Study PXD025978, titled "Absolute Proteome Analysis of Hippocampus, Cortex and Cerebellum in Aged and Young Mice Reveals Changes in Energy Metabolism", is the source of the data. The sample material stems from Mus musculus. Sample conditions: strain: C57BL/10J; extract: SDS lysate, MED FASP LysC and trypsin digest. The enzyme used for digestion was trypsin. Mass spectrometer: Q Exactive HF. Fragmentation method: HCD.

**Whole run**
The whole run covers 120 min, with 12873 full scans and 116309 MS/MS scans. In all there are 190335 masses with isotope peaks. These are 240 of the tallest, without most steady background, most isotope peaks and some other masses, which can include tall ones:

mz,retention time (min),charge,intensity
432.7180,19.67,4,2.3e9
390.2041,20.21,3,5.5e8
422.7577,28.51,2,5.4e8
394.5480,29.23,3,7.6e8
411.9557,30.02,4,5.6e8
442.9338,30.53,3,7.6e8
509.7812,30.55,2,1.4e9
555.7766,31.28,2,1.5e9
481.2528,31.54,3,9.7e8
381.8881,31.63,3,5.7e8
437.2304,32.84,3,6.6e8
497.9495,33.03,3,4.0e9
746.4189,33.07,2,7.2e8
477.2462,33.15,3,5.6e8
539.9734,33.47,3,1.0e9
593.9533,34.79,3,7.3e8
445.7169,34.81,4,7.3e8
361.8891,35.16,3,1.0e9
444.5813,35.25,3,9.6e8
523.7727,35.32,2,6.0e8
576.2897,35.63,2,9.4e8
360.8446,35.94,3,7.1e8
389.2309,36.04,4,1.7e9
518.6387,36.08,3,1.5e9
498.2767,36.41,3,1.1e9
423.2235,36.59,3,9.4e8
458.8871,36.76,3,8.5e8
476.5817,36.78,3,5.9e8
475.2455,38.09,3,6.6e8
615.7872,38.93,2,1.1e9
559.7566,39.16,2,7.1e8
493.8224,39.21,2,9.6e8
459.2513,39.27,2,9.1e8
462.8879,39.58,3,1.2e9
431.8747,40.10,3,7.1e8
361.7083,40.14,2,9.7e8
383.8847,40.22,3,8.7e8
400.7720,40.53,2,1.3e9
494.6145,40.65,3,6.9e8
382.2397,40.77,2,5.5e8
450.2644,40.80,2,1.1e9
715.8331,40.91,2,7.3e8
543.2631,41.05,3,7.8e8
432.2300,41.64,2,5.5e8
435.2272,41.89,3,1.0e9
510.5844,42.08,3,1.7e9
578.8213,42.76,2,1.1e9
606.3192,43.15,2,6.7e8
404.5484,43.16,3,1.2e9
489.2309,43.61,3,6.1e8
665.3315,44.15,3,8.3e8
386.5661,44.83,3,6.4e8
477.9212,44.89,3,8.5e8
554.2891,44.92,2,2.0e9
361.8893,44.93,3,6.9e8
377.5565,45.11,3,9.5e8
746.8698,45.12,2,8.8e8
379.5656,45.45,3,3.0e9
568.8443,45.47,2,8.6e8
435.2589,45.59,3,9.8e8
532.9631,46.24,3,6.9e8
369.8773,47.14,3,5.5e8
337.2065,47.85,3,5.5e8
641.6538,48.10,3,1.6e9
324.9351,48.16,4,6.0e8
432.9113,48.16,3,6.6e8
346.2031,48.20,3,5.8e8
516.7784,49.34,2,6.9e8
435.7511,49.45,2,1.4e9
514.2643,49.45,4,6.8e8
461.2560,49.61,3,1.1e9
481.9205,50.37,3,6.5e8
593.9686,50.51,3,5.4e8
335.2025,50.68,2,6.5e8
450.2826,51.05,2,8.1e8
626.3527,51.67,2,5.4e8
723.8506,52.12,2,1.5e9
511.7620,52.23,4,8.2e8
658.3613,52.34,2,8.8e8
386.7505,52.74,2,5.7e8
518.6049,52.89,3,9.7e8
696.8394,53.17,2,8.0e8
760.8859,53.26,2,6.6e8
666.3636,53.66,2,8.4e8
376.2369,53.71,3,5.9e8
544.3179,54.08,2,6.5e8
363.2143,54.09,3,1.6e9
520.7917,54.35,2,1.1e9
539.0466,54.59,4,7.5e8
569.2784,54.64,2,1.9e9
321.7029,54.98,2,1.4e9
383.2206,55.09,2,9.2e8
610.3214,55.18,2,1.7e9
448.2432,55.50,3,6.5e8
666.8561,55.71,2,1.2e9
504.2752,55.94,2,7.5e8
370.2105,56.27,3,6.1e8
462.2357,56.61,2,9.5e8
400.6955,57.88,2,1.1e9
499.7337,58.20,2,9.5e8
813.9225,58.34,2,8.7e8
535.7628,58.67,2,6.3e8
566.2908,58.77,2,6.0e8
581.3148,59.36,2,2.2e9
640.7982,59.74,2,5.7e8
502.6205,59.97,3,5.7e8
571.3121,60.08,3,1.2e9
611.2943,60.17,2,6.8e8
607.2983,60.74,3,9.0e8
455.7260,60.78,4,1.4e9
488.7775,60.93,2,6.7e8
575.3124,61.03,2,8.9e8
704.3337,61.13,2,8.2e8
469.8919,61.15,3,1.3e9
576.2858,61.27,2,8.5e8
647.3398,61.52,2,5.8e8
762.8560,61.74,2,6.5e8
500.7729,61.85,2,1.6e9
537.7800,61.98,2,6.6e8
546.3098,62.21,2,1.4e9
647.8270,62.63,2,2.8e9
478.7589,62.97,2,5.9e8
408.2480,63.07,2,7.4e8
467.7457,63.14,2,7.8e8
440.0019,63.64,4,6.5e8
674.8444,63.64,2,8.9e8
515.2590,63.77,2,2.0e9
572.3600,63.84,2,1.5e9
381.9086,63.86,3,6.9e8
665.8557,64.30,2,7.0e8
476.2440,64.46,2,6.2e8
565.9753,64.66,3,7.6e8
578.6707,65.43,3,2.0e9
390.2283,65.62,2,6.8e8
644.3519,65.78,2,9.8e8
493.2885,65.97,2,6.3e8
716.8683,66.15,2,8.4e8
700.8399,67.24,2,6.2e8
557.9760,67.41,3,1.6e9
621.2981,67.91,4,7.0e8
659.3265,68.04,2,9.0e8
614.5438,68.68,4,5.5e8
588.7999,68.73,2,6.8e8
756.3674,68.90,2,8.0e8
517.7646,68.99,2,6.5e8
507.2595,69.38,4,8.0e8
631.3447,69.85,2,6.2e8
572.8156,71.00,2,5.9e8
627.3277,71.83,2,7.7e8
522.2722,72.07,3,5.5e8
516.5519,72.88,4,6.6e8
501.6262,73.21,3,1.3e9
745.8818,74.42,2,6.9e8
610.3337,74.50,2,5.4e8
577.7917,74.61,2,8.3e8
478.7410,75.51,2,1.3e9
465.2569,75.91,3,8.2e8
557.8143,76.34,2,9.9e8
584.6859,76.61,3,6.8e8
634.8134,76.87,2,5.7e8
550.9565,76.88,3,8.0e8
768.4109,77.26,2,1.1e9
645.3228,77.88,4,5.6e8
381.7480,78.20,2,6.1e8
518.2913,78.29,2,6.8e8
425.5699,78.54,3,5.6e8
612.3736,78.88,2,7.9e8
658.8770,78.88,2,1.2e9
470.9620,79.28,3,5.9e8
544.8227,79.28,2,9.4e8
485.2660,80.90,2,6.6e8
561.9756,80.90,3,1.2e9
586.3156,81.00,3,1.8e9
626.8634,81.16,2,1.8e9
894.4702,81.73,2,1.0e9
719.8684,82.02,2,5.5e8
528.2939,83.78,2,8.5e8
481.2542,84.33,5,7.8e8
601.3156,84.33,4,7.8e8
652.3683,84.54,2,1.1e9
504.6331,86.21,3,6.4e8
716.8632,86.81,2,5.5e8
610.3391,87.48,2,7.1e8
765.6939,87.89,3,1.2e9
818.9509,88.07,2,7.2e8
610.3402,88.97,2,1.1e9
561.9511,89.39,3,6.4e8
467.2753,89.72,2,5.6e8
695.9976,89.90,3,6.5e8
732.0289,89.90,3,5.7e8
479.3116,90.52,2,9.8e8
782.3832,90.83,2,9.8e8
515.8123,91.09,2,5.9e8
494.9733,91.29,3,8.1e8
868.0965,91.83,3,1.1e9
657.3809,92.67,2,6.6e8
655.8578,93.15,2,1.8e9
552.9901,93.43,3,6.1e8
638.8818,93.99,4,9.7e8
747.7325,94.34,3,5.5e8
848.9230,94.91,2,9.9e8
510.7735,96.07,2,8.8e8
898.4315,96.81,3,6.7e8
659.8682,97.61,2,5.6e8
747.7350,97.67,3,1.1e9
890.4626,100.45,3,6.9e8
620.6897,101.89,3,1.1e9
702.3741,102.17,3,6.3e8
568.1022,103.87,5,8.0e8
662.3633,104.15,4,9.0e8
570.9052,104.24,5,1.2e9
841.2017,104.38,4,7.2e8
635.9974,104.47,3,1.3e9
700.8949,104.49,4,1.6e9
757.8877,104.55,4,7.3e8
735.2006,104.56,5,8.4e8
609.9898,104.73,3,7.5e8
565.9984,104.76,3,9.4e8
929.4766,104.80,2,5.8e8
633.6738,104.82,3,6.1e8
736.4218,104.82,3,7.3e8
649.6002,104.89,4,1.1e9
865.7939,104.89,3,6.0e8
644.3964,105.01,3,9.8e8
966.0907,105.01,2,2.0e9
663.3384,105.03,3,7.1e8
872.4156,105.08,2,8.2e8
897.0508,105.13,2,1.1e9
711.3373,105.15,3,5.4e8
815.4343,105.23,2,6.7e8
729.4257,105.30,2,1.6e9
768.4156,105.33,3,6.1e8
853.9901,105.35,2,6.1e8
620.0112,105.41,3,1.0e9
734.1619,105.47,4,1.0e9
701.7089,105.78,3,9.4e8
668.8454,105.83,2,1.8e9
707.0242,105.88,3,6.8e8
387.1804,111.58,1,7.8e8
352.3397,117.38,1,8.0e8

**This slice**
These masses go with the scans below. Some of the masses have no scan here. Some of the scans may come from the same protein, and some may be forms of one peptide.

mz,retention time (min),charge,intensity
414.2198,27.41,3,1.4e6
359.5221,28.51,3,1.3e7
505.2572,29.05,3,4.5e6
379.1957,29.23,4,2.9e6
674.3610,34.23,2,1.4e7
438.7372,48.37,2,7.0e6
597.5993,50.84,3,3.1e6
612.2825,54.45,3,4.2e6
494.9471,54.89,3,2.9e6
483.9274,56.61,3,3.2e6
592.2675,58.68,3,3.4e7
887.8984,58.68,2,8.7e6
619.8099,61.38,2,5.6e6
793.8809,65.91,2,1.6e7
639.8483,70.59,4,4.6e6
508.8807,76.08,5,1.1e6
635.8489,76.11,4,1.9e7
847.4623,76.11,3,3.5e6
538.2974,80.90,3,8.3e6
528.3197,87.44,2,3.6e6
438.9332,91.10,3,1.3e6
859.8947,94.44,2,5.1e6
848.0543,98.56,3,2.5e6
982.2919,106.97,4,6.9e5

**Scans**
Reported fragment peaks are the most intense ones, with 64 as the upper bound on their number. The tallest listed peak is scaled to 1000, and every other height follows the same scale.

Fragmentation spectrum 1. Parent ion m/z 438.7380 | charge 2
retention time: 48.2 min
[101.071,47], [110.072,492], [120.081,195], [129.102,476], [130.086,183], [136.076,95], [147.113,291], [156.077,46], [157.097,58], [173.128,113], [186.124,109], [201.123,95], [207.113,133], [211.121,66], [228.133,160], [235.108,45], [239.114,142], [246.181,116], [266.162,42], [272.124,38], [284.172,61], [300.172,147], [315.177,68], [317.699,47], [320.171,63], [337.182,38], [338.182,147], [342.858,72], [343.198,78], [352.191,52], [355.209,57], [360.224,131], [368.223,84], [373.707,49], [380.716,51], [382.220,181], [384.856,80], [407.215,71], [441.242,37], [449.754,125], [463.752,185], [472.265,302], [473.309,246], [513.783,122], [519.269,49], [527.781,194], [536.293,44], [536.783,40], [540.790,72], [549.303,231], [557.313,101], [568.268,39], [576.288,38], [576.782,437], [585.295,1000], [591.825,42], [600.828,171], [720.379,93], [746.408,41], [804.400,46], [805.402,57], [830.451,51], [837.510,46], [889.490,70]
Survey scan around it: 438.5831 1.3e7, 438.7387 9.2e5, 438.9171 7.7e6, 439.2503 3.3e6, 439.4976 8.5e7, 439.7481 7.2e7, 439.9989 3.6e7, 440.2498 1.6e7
Possible sequences: no peptide assigned

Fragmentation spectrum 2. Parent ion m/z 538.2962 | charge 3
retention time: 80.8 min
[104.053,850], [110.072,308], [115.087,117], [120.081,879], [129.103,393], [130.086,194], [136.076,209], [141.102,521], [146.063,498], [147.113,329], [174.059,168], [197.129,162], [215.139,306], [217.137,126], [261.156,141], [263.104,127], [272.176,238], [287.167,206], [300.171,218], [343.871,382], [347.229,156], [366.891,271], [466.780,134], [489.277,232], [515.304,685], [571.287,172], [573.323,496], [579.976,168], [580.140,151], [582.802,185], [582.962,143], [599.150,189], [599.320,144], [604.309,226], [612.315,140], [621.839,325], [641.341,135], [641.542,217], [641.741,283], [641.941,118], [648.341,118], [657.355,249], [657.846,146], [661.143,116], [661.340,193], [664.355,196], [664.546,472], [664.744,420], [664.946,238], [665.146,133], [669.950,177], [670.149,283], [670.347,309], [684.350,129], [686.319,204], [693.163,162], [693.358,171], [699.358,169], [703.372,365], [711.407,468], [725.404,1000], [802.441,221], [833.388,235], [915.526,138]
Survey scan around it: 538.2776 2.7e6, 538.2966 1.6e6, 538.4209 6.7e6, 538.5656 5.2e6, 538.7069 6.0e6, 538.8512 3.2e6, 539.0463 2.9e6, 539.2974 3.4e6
Possible sequences:
1. LWAPTELVVN(+0.98)GERK (confidence 0.99)
Labelled peaks:
  147.113 y1
  489.277 y4
  604.309 y5
  703.372 y6
  802.441 y7
  915.526 y8
  621.839 y11++
  657.355 y12++
  300.171 b2
  129.103 y1-H2O
  130.086 y1-NH3
  272.176 a2

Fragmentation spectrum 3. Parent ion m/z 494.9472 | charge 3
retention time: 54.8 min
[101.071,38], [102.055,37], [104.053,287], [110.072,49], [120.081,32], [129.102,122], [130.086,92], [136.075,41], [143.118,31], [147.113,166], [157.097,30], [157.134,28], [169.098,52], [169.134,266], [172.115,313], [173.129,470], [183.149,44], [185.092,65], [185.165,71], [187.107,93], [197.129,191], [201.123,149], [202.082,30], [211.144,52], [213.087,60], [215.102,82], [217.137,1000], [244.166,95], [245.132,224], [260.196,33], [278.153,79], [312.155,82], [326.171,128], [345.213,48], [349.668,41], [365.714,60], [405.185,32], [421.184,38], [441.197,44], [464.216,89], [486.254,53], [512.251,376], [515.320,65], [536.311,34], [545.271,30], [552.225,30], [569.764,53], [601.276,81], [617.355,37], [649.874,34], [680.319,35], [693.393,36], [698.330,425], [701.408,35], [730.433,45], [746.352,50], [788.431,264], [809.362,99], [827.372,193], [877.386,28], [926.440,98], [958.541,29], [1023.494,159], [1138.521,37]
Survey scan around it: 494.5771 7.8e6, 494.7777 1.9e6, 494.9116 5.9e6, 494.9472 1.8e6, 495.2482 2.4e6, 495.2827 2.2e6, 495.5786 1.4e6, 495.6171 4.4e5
Possible sequences:
1. PSNILLDERGQIK (confidence 0.80)
Labelled peaks:
  147.113 y1
  260.196 y2
  365.714 y6++
  958.541 y8
  536.311 y9++
  649.874 y11++
  693.393 y12++
  185.092 b2
  129.102 y1-H2O
  130.086 y1-NH3
  157.097 a2
  101.071 imm(Q)
  102.055 imm(E)

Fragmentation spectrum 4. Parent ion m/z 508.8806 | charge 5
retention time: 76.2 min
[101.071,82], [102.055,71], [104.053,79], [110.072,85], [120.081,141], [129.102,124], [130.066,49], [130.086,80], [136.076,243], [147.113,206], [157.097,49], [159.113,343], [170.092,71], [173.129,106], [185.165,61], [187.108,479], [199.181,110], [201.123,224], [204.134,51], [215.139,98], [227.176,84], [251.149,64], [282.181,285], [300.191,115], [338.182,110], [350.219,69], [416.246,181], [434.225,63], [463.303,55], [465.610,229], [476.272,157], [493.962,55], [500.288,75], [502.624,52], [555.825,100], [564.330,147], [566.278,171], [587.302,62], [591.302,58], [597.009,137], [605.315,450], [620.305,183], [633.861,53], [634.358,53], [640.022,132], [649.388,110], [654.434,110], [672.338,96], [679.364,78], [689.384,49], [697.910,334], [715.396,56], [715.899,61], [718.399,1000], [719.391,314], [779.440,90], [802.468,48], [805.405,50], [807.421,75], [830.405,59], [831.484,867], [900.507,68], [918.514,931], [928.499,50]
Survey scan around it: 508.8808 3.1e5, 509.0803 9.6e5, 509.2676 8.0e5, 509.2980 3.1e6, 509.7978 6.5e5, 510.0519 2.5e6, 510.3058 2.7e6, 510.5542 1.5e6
Possible sequences:
1. HIVLSGGSTMYPGLPSRLERELK (confidence 0.90)
Labelled peaks:
  147.113 y1
  564.330 y9++
  649.388 y11++
  697.910 y12++
  465.610 y12+++
  779.440 y13++
  251.149 b2
  350.219 b3
  463.303 b4
  129.102 y1-H2O
  130.086 y1-NH3
  102.055 imm(E)
  104.053 imm(M)
  110.072 imm(H)
  136.076 imm(Y)
Apparently also in the isolation window: VSILESLEK, 2+, precursor 509.30. Ions: b2 187.108, b3 300.191, y4 476.272, y5 605.315, y6 718.399, y7 831.484, y8 918.514

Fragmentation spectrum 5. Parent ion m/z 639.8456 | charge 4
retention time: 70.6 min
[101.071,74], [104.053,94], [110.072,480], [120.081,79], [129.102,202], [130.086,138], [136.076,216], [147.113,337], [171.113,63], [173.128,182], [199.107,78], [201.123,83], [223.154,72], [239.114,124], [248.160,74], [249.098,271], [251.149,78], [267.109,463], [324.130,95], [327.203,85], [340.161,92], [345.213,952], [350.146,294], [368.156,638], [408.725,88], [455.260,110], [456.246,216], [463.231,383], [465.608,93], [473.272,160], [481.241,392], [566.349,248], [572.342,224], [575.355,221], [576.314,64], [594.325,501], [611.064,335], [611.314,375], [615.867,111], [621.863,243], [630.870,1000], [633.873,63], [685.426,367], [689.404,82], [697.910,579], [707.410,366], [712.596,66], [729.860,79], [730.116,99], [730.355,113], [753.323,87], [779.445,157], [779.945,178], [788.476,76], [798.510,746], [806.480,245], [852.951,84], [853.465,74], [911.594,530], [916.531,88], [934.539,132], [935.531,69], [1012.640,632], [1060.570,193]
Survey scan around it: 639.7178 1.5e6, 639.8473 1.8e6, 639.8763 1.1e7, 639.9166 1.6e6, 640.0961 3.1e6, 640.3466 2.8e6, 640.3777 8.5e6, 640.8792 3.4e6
Compared with scan 4, the neutral mass is about 15.99 Da heavier. The peaks in common include that scan's b2, y1, y12++, y12+++ and y13++.
Possible sequences:
1. HIVLSGGSTM(+15.99)YPGLPSRLERELK (confidence 0.60)
Labelled peaks:
  147.113 y1
  697.910 y12++
  465.608 y12+++
  779.445 y13++
  852.951 y14++
  251.149 b2
  129.102 y1-H2O
  130.086 y1-NH3
  689.404 y12-NH3++
  223.154 a2
  104.053 imm(M)
  110.072 imm(H)
  136.076 imm(Y)
  779.945 y13++ 13C

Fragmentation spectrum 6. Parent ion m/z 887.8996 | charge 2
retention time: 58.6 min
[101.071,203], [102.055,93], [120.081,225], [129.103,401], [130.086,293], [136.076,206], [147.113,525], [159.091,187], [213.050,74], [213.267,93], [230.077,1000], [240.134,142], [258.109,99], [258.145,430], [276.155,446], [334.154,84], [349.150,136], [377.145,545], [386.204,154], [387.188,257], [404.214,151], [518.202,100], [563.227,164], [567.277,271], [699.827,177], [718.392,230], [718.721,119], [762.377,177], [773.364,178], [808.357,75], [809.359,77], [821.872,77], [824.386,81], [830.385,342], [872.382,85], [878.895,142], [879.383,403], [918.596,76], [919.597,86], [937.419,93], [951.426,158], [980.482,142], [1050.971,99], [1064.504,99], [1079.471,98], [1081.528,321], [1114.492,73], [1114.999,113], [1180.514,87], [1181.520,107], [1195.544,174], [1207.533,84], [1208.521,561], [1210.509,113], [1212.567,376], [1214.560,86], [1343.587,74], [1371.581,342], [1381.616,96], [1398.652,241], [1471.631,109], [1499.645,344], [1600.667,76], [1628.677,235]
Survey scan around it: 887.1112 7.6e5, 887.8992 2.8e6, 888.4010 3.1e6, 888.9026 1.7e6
Possible sequences:
1. DNFWMTRQEYQEK (confidence 0.99)
Labelled peaks:
  147.113 y1
  276.155 y2
  404.214 y3
  567.277 y4
  824.386 y6
  980.482 y7
  1081.528 y8
  1212.567 y9
  1398.652 y10
  699.827 y10++
  773.364 y11++
  830.385 y12++
  230.077 b2
  377.145 b3
  563.227 b4
  951.426 b7
  1079.471 b8
  1208.521 b9
  1371.581 b10
  1499.645 b11
  1628.677 b12
  129.103 y1-H2O
  130.086 y1-NH3
  258.145 y2-H2O
  386.204 y3-H2O
  387.188 y3-NH3
  1064.504 y8-NH3
  1195.544 y9-NH3
  1381.616 y10-NH3
  821.872 y12-NH3++
  213.050 b2-NH3
  349.150 a3
  1180.514 a9
  1343.587 a10
  878.895 precursor-H2O++
  879.383 precursor-NH3++
  258.109 int. QE
  334.154 int. FW
  101.071 imm(Q)
  102.055 imm(E)
  120.081 imm(F)
  136.076 imm(Y)
  159.091 imm(W)
  1181.520 a9 13C

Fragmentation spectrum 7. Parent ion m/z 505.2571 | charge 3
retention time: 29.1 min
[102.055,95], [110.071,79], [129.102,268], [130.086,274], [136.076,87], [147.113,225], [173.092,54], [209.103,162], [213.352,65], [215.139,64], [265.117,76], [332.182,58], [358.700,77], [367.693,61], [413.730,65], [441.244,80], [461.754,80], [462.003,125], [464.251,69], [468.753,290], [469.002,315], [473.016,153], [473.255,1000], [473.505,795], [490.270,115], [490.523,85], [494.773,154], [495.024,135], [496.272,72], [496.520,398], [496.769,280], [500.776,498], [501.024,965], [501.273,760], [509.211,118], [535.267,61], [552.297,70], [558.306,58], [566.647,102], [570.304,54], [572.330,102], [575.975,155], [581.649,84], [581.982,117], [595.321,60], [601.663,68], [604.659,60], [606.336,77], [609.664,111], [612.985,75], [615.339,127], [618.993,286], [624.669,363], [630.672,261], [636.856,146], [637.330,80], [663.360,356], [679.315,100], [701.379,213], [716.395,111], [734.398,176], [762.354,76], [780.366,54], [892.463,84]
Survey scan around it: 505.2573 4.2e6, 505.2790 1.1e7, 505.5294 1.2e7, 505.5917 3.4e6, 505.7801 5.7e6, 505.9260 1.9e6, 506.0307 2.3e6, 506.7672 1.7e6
Possible sequences:
1. AHGQDLGTAGSCLRK (confidence 0.99)
Labelled peaks:
  147.113 y1
  606.336 y5
  663.360 y6
  332.182 y6++
  734.398 y7
  892.463 y9
  209.103 b2
  509.211 b5
  679.315 b7
  780.366 b8
  129.102 y1-H2O
  130.086 y1-NH3
  716.395 y7-H2O
  358.700 y7-H2O++
  494.773 y10-NH3++
  762.354 b8-H2O
  110.071 imm(H)

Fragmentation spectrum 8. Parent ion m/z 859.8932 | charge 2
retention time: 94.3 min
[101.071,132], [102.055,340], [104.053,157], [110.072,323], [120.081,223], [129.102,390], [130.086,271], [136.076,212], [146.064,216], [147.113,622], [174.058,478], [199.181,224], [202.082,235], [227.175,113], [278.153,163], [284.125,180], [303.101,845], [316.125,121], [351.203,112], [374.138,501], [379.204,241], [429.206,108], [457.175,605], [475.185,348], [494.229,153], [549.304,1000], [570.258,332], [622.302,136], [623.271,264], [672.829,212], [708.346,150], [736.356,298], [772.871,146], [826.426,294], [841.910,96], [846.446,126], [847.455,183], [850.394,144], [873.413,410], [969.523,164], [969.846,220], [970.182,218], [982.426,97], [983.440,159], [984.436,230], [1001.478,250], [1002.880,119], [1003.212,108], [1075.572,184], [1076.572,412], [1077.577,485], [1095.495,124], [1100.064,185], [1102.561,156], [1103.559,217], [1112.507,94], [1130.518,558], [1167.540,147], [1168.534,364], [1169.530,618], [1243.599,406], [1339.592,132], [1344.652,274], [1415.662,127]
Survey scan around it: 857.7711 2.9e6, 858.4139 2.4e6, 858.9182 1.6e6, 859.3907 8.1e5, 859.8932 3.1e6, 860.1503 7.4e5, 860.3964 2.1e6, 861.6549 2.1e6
Possible sequences:
1. (+43.01)-MEATLEQHLEDTMK (confidence 0.85)
Labelled peaks:
  147.113 y1
  278.153 y2
  379.204 y3
  494.229 y4
  623.271 y5
  736.356 y6
  873.413 y7
  1001.478 y8
  1130.518 y9
  1243.599 y10
  622.302 y10++
  1344.652 y11
  672.829 y11++
  708.346 y12++
  772.871 y13++
  983.440 b8
  129.102 y1-H2O
  130.086 y1-NH3
  984.436 y8-NH3
  1112.507 y9-H2O
  101.071 imm(Q)
  102.055 imm(E)
  104.053 imm(M)
  110.072 imm(H)

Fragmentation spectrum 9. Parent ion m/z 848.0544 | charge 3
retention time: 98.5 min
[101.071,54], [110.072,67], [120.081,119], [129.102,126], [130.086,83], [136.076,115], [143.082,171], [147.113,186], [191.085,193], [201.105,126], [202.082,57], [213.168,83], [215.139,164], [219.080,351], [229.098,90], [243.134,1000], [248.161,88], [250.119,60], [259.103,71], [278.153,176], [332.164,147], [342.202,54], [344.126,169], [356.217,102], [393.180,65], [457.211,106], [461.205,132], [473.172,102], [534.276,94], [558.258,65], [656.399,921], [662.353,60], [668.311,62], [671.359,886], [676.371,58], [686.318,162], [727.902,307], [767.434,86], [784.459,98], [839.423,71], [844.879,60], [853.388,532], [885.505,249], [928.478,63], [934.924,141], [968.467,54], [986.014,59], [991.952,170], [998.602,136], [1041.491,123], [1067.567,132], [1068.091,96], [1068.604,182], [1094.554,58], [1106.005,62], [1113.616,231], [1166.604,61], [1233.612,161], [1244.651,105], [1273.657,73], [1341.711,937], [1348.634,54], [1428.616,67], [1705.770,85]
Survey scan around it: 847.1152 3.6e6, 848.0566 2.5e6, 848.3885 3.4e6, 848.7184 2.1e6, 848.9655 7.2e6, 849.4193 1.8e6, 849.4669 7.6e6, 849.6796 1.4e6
Possible sequences:
1. SMLEVNYPMEN(+0.98)GIVRNWDDMK (confidence 0.98)
Labelled peaks:
  147.113 y1
  278.153 y2
  393.180 y3
  1233.612 y10
  1348.634 y11
  1705.770 y14
  853.388 y14++
  934.924 y15++
  991.952 y16++
  1041.491 y17++
  1106.005 y18++
  219.080 b2
  332.164 b3
  461.205 b4
  129.102 y1-H2O
  130.086 y1-NH3
  844.879 y14-NH3++
  191.085 a2
  342.202 int. LEV
  473.172 int. PMEN(+0.98)
  136.076 imm(Y)

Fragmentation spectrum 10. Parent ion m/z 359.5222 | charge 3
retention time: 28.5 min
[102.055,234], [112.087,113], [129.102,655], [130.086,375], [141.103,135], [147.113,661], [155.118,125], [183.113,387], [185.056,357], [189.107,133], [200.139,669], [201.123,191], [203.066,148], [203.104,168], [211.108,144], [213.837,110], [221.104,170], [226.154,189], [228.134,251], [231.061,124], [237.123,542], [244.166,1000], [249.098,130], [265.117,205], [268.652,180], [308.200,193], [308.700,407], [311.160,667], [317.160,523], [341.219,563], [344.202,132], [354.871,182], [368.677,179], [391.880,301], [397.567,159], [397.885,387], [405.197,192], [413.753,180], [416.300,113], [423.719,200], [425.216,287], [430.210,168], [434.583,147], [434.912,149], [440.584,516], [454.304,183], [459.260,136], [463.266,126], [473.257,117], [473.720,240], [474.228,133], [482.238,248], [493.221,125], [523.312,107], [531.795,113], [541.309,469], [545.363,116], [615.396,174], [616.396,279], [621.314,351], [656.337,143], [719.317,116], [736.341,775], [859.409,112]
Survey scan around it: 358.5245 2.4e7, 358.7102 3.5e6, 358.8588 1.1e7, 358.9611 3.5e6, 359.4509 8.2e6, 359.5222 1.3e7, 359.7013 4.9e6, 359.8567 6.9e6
Possible sequences:
1. LNIDTRNCK (confidence 0.99)
Labelled peaks:
  147.113 y1
  621.314 y5
  311.160 y5++
  736.341 y6
  368.677 y6++
  425.216 y7++
  482.238 y8++
  228.134 b2
  341.219 b3
  129.102 y1-H2O
  130.086 y1-NH3
  719.317 y6-NH3
  473.720 y8-NH3++
  211.108 b2-NH3
  200.139 a2
  112.087 imm(R-NH3)

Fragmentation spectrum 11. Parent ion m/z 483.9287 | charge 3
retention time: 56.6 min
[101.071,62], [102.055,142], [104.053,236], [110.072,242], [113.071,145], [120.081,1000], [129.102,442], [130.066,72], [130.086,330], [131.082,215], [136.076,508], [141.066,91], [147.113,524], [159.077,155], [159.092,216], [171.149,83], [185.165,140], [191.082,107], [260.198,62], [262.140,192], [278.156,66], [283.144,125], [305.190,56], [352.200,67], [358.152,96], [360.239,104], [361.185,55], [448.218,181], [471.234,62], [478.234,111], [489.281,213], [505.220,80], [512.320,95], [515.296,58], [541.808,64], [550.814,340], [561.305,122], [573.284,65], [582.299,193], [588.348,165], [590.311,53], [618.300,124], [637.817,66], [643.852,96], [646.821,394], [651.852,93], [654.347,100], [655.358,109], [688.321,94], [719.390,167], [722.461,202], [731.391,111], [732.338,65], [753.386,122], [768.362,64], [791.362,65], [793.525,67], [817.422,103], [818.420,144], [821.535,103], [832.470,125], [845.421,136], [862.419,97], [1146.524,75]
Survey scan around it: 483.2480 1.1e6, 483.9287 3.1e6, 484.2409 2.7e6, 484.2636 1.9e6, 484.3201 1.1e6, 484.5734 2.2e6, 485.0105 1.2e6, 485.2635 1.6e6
Possible sequences:
1. FGYHIIMVEGRK (confidence 0.99)
Labelled peaks:
  147.113 y1
  360.239 y3
  489.281 y4
  588.348 y5
  719.390 y6
  832.470 y7
  541.808 y9++
  651.852 y11++
  505.220 b4
  618.300 b5
  731.391 b6
  862.419 b7
  129.102 y1-H2O
  130.086 y1-NH3
  590.311 a5
  358.152 int. GYH
  471.234 int. GYHI
  102.055 imm(E)
  104.053 imm(M)
  110.072 imm(H)
  120.081 imm(F)
  136.076 imm(Y)

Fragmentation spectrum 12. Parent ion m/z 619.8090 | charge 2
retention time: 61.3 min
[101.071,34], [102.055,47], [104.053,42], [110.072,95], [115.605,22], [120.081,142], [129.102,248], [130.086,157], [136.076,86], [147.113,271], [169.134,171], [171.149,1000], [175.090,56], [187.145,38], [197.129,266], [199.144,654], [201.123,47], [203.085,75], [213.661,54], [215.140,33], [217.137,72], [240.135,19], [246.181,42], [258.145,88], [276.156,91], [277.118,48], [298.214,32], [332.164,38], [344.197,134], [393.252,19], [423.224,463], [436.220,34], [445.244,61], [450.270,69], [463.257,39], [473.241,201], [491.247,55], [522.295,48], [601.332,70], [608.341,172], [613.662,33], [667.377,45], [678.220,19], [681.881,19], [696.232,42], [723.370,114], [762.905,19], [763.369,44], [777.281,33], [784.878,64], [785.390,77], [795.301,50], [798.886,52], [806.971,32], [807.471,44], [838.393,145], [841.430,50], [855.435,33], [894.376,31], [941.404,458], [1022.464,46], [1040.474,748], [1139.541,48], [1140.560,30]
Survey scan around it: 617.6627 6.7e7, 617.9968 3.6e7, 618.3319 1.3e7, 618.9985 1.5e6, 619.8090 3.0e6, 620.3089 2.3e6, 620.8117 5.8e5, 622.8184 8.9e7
Possible sequences:
1. VVVCDN(+0.98)GTGFVK (confidence 0.99)
Labelled peaks:
  147.113 y1
  246.181 y2
  393.252 y3
  450.270 y4
  608.341 y6
  723.370 y7
  838.393 y8
  941.404 y9
  1040.474 y10
  1139.541 y11
  199.144 b2
  298.214 b3
  129.102 y1-H2O
  130.086 y1-NH3
  1022.464 y10-H2O
  171.149 a2
  175.090 int. VC-CO
  203.085 int. VC
  120.081 imm(F)

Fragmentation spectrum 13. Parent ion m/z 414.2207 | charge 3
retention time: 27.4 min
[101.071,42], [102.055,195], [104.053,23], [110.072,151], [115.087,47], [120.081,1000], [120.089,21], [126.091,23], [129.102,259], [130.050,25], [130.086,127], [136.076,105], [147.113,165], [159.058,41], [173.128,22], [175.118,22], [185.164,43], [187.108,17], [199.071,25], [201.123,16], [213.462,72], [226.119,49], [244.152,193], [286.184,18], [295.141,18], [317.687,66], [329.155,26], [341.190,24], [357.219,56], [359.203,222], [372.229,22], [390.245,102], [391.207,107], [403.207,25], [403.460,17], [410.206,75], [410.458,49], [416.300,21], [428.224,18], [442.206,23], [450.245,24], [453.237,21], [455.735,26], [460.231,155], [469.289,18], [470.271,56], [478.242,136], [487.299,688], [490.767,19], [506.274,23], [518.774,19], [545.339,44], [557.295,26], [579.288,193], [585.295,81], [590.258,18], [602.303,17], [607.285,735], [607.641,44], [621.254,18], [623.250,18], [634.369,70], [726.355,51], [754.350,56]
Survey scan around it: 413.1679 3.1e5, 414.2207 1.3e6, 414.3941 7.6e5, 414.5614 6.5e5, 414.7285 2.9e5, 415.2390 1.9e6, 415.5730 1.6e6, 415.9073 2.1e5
Possible sequences:
1. RSFSEFPSRK (confidence 0.99)
Labelled peaks:
  147.113 y1
  390.245 y3
  487.299 y4
  244.152 y4++
  634.369 y5
  317.687 y5++
  391.207 b3
  478.242 b4
  607.285 b5
  754.350 b6
  129.102 y1-H2O
  130.086 y1-NH3
  286.184 y2-NH3
  469.289 y4-H2O
  470.271 y4-NH3
  460.231 b4-H2O
  590.258 b5-NH3
  295.141 b5-H2O++
  450.245 a4
  579.288 a5
  726.355 a6
  341.190 int. PSR
  102.055 imm(E)
  120.081 imm(F)

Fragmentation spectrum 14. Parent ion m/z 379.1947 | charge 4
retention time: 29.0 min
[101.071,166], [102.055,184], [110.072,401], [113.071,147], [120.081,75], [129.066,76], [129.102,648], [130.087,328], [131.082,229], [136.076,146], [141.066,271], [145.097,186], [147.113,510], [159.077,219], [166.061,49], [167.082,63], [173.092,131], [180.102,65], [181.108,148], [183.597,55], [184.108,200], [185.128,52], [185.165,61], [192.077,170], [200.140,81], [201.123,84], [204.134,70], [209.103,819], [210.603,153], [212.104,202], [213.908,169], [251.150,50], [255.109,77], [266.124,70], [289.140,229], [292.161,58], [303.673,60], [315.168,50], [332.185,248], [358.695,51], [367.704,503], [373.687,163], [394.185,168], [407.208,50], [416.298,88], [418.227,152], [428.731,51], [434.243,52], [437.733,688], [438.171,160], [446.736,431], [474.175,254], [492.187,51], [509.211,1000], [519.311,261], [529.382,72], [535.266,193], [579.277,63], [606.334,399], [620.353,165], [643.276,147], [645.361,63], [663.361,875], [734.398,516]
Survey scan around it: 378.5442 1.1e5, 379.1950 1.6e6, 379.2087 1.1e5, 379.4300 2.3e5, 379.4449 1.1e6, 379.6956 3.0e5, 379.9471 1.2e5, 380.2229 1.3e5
Same neutral mass as scan 7, in a different charge state and at about the same time. Recurring here: scan 7's b2, b5, y1, y5, y6, y6++ and y7.
Possible sequences:
1. AHGQDLGTAGSCLRK (confidence 0.99)
Labelled peaks:
  147.113 y1
  416.298 y3
  519.311 y4
  606.334 y5
  303.673 y5++
  663.361 y6
  332.185 y6++
  734.398 y7
  367.704 y7++
  418.227 y8++
  446.736 y9++
  209.103 b2
  266.124 b3
  394.185 b4
  509.211 b5
  255.109 b5++
  129.102 y1-H2O
  130.087 y1-NH3
  200.140 y3-NH3++
  358.695 y7-H2O++
  437.733 y9-H2O++
  492.187 b5-NH3
  181.108 a2
  129.066 int. AG
  131.082 int. GT-CO
  141.066 int. GT-H2O
  145.097 int. TA-CO
  159.077 int. GT
  173.092 int. TA
  438.171 int. HGQD
  101.071 imm(Q)
  110.072 imm(H)

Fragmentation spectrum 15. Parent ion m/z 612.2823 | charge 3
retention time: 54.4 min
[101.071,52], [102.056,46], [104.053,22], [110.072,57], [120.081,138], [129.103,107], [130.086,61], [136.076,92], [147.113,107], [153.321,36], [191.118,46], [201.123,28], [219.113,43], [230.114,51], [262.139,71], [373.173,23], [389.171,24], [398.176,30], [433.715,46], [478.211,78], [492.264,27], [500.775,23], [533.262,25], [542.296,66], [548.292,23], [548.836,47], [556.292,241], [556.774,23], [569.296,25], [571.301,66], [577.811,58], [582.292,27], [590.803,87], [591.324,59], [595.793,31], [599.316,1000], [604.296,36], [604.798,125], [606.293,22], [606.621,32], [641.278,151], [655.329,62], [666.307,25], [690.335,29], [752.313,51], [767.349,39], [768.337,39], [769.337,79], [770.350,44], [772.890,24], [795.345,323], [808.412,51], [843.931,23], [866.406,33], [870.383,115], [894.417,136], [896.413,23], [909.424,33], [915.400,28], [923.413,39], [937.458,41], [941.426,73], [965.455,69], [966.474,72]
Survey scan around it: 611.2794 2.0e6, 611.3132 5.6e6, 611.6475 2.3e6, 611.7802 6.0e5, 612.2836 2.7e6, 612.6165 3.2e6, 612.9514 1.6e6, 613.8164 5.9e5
Possible sequences:
1. SGMRFSEVATQYSEDK (confidence 0.99)
Labelled peaks:
  147.113 y1
  262.139 y2
  478.211 y4
  641.278 y5
  769.337 y6
  870.383 y7
  941.426 y8
  666.307 b6
  795.345 b7
  398.176 b7++
  894.417 b8
  965.455 b9
  129.103 y1-H2O
  130.086 y1-NH3
  373.173 y3-H2O
  752.313 y6-NH3
  923.413 y8-H2O
  389.171 b7-H2O++
  767.349 a7
  937.458 a9
  101.071 imm(Q)
  102.056 imm(E)
  104.053 imm(M)
  120.081 imm(F)
  136.076 imm(Y)

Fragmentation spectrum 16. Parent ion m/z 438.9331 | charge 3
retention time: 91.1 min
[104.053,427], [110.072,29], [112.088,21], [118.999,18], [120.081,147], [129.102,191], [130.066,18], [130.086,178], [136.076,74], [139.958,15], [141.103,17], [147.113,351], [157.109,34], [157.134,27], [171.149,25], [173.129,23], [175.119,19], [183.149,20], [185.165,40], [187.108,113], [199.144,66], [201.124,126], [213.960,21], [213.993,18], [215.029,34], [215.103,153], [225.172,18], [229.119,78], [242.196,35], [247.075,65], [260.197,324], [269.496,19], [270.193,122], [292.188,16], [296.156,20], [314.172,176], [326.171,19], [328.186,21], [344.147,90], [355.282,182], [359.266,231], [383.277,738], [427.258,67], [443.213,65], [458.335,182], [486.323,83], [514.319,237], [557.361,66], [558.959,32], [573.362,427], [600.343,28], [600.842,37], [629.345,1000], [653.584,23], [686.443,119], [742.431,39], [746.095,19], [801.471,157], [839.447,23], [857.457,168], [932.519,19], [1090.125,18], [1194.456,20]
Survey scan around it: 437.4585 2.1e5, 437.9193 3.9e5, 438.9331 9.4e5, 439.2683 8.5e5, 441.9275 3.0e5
Possible sequences:
1. RILMDLDVVLK (confidence 0.99)
Labelled peaks:
  147.113 y1
  260.197 y2
  359.266 y3
  458.335 y4
  573.362 y5
  686.443 y6
  801.471 y7
  932.519 y8
  270.193 b2
  383.277 b3
  514.319 b4
  629.345 b5
  742.431 b6
  857.457 b7
  129.102 y1-H2O
  130.086 y1-NH3
  839.447 b7-H2O
  242.196 a2
  355.282 a3
  486.323 a4
  171.149 int. VV-CO
  187.108 int. DV-CO
  199.144 int. VV
  201.124 int. DL-CO
  215.103 int. DV
  229.119 int. DL
  247.075 int. MD
  314.172 int. DVV
  328.186 int. LDV
  344.147 int. DLD
  427.258 int. LDVV
  443.213 int. DLDV
  104.053 imm(M)
  112.088 imm(R-NH3)

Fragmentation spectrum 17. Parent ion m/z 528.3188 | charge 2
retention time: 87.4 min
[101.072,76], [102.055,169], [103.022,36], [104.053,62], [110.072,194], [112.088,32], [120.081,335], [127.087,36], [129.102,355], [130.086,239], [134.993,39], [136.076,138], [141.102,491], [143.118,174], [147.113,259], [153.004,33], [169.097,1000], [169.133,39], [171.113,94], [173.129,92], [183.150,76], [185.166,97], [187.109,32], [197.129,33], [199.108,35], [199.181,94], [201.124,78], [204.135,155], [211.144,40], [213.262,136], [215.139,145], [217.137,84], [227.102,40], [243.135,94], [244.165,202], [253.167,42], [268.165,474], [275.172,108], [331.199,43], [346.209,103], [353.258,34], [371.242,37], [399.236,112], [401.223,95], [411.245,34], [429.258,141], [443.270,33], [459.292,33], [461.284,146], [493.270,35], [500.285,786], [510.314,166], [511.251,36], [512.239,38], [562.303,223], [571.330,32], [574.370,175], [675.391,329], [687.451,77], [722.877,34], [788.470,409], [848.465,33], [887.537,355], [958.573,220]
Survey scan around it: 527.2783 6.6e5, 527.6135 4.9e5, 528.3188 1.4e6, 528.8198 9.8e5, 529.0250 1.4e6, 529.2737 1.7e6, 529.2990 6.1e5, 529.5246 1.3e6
Possible sequences:
1. PAVLLCLAAGK (confidence 0.99)
Labelled peaks:
  147.113 y1
  204.135 y2
  275.172 y3
  346.209 y4
  459.292 y5
  562.303 y6
  675.391 y7
  788.470 y8
  887.537 y9
  958.573 y10
  169.097 b2
  268.165 b3
  129.102 y1-H2O
  130.086 y1-NH3
  187.109 y2-NH3
  141.102 a2
  143.118 int. AV-CO
  171.113 int. AV
  401.223 int. LCLA
  443.270 int. LLCL

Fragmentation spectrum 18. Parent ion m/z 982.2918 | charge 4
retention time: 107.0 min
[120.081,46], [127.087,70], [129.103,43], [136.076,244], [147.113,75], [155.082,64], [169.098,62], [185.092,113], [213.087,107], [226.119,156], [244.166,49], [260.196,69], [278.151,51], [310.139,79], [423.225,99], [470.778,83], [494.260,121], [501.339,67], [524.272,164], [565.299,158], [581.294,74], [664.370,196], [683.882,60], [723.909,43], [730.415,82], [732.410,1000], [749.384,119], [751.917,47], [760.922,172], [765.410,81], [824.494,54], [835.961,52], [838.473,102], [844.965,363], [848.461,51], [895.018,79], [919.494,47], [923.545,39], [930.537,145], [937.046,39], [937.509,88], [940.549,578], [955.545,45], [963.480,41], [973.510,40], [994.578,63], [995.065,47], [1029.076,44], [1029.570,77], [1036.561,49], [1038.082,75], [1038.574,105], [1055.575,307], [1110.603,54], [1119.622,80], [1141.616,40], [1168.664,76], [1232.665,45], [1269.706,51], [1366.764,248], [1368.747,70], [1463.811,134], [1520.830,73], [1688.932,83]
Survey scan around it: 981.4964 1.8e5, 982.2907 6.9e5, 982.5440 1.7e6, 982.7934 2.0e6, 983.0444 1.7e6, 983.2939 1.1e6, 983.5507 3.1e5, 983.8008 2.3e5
Possible sequences:
1. DPPLAAVTTAVQELLRLAQSYPAGPPTLDPINDLQLK (confidence 0.99)
Labelled peaks:
  147.113 y1
  260.196 y2
  501.339 y4
  730.415 y6
  940.549 y8
  470.778 y8++
  1055.575 y9
  1168.664 y10
  1269.706 y11
  1366.764 y12
  683.882 y12++
  1463.811 y13
  732.410 y13++
  1520.830 y14
  760.922 y14++
  1688.932 y16
  844.965 y16++
  213.087 b2
  310.139 b3
  423.225 b4
  494.260 b5
  565.299 b6
  664.370 b7
  765.410 b8
  937.509 b10
  1036.561 b11
  838.473 b16++
  895.018 b17++
  930.537 b18++
  994.578 b19++
  1038.082 b20++
  1119.622 b21++
  129.103 y1-H2O
  751.917 y14-H2O++
  835.961 y16-H2O++
  848.461 b9-H2O
  919.494 b10-H2O
  1029.076 b20-H2O++
  1029.570 b20-NH3++
  1110.603 b21-H2O++
  185.092 a2
  127.087 int. GP-CO
  155.082 int. GP
  169.098 int. PA
  226.119 int. PAG
  524.272 int. PPTLD
  136.076 imm(Y)
  1038.574 b20++ 13C

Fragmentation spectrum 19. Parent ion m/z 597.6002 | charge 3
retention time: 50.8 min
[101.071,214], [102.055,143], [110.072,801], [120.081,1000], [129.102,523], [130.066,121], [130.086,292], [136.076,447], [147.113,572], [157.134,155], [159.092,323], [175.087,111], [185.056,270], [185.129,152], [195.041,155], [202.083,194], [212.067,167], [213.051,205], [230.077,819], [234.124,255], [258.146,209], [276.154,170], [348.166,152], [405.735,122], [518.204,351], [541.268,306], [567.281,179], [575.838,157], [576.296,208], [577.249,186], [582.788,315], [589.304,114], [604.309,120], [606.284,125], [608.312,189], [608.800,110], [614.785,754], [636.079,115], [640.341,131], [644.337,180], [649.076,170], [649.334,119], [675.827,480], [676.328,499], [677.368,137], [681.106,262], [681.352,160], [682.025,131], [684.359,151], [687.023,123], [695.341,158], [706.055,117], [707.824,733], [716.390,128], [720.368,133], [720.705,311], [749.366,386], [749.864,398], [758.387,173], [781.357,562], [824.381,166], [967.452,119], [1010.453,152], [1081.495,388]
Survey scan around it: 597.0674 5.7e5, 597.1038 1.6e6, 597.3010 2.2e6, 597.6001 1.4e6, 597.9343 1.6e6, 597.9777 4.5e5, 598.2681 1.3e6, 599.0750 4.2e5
Compared with scan 6, the neutral mass is about 15.99 Da heavier. Recurring here: scan 6's b2, y1, y2, y4 and y6. Moved by the same mass, divided by the ion's charge: that scan's y10++ to 707.824, y11++ to 781.357.
Possible sequences:
1. DNFWM(+15.99)TRQEYQEK (confidence 0.99)
Labelled peaks:
  147.113 y1
  276.154 y2
  567.281 y4
  824.381 y6
  541.268 y8++
  614.785 y9++
  707.824 y10++
  781.357 y11++
  230.077 b2
  129.102 y1-H2O
  130.086 y1-NH3
  258.146 y2-H2O
  130.066 y2-NH3++
  582.788 y9-CH4SO++
  675.827 y10-CH4SO++
  212.067 b2-H2O
  213.051 b2-NH3
  202.083 a2
  101.071 imm(Q)
  102.055 imm(E)
  120.081 imm(F)
  136.076 imm(Y)
  159.092 imm(W)
  676.328 y10-CH4SO++ 13C

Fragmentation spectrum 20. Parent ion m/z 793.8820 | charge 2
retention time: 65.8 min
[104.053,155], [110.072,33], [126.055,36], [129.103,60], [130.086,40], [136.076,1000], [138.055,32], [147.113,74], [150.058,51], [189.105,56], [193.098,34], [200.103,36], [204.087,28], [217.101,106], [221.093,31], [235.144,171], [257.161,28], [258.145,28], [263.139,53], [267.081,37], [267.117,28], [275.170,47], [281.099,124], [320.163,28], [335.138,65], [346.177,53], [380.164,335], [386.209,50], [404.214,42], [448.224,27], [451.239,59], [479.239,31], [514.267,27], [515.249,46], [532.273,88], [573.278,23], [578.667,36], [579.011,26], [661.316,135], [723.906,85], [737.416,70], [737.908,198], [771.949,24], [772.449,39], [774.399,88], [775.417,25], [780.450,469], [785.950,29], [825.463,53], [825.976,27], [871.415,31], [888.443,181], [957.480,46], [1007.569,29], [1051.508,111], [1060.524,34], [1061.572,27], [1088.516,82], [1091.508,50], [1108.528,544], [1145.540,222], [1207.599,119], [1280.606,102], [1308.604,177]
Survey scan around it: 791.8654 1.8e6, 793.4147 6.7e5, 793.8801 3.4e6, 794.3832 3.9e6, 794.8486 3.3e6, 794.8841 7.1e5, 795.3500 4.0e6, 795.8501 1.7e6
Possible sequences:
1. LCYVGYNIEQEQK (confidence 0.99)
Labelled peaks:
  147.113 y1
  275.170 y2
  404.214 y3
  532.273 y4
  661.316 y5
  774.399 y6
  888.443 y7
  1051.508 y8
  1108.528 y9
  1207.599 y10
  217.101 b2
  380.164 b3
  129.103 y1-H2O
  130.086 y1-NH3
  257.161 y2-H2O
  258.145 y2-NH3
  514.267 y4-H2O
  515.249 y4-NH3
  871.415 y7-NH3
  1091.508 y9-NH3
  189.105 a2
  193.098 int. GY-CO
  221.093 int. GY
  235.144 int. YV-CO
  263.139 int. YV
  267.081 int. CY
  320.163 int. YVG
  136.076 imm(Y)

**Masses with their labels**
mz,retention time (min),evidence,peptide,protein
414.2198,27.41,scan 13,RSFSEFPSRK,Skic2
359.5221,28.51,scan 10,LNIDTRNCK,Actr2
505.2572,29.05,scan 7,AHGQDLGTAGSCLRK,Col4a1
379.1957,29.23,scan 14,AHGQDLGTAGSCLRK,Col4a1
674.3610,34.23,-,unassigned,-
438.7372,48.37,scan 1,unassigned,-
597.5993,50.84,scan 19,DNFWM(+15.99)TRQEYQEK,Actr2
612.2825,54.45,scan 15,SGMRFSEVATQYSEDK,Pin4
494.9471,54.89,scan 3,PSNILLDERGQIK (uncertain),"Map2k7, if the peptide is right"
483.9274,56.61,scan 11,FGYHIIMVEGRK,Pin4
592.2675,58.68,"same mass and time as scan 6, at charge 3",DNFWMTRQEYQEK,Actr2
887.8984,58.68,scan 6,DNFWMTRQEYQEK,Actr2
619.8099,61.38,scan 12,VVVCDN(+0.98)GTGFVK,Actr2
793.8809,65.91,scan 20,LCYVGYNIEQEQK,Actr2
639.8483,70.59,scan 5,HIVLSGGSTM(+15.99)YPGLPSRLERELK (uncertain),"Actr2, if the peptide is right"
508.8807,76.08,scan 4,HIVLSGGSTMYPGLPSRLERELK,Actr2
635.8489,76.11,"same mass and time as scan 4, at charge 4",HIVLSGGSTMYPGLPSRLERELK,Actr2
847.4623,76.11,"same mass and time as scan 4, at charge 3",HIVLSGGSTMYPGLPSRLERELK,Actr2
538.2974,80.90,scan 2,LWAPTELVVN(+0.98)GERK,Dhdh
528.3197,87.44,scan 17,PAVLLCLAAGK,Dhdh
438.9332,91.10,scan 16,RILMDLDVVLK,Map2k7
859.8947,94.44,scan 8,(+43.01)-MEATLEQHLEDTMK,Lamtor5
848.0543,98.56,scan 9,SMLEVNYPMEN(+0.98)GIVRNWDDMK,Actr2
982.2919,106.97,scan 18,DPPLAAVTTAVQELLRLAQSYPAGPPTLDPINDLQLK,Skic2

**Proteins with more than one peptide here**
- Scans 2 and 17: 2 peptides of Trans-1,2-dihydrobenzene-1,2-diol dehydrogenase (Dhdh, Q9DBB8). These scans cover residues 81-91 and 252-265 of its 333 residues.
- Scans 4, 6, 9, 10, 12, 19 and 20: 6 peptides of Actin-related protein 2 (Actr2, P61161). These scans cover residues 8-19, 66-86, 98-106, 220-232, 300-322 and 369-381 of its 394 residues. Scan 5 may belong here too.
- Scans 11 and 15: 2 peptides of Peptidyl-prolyl cis-trans isomerase NIMA-interacting 4 (Pin4, Q9CWW6). These scans cover residues 60-75 and 120-131 of its 131 residues.
- Scans 13 and 18: 2 peptides of Superkiller complex protein 2 (Skic2, Q6NZR5). These scans cover residues 765-774 and 953-989 of its 1244 residues.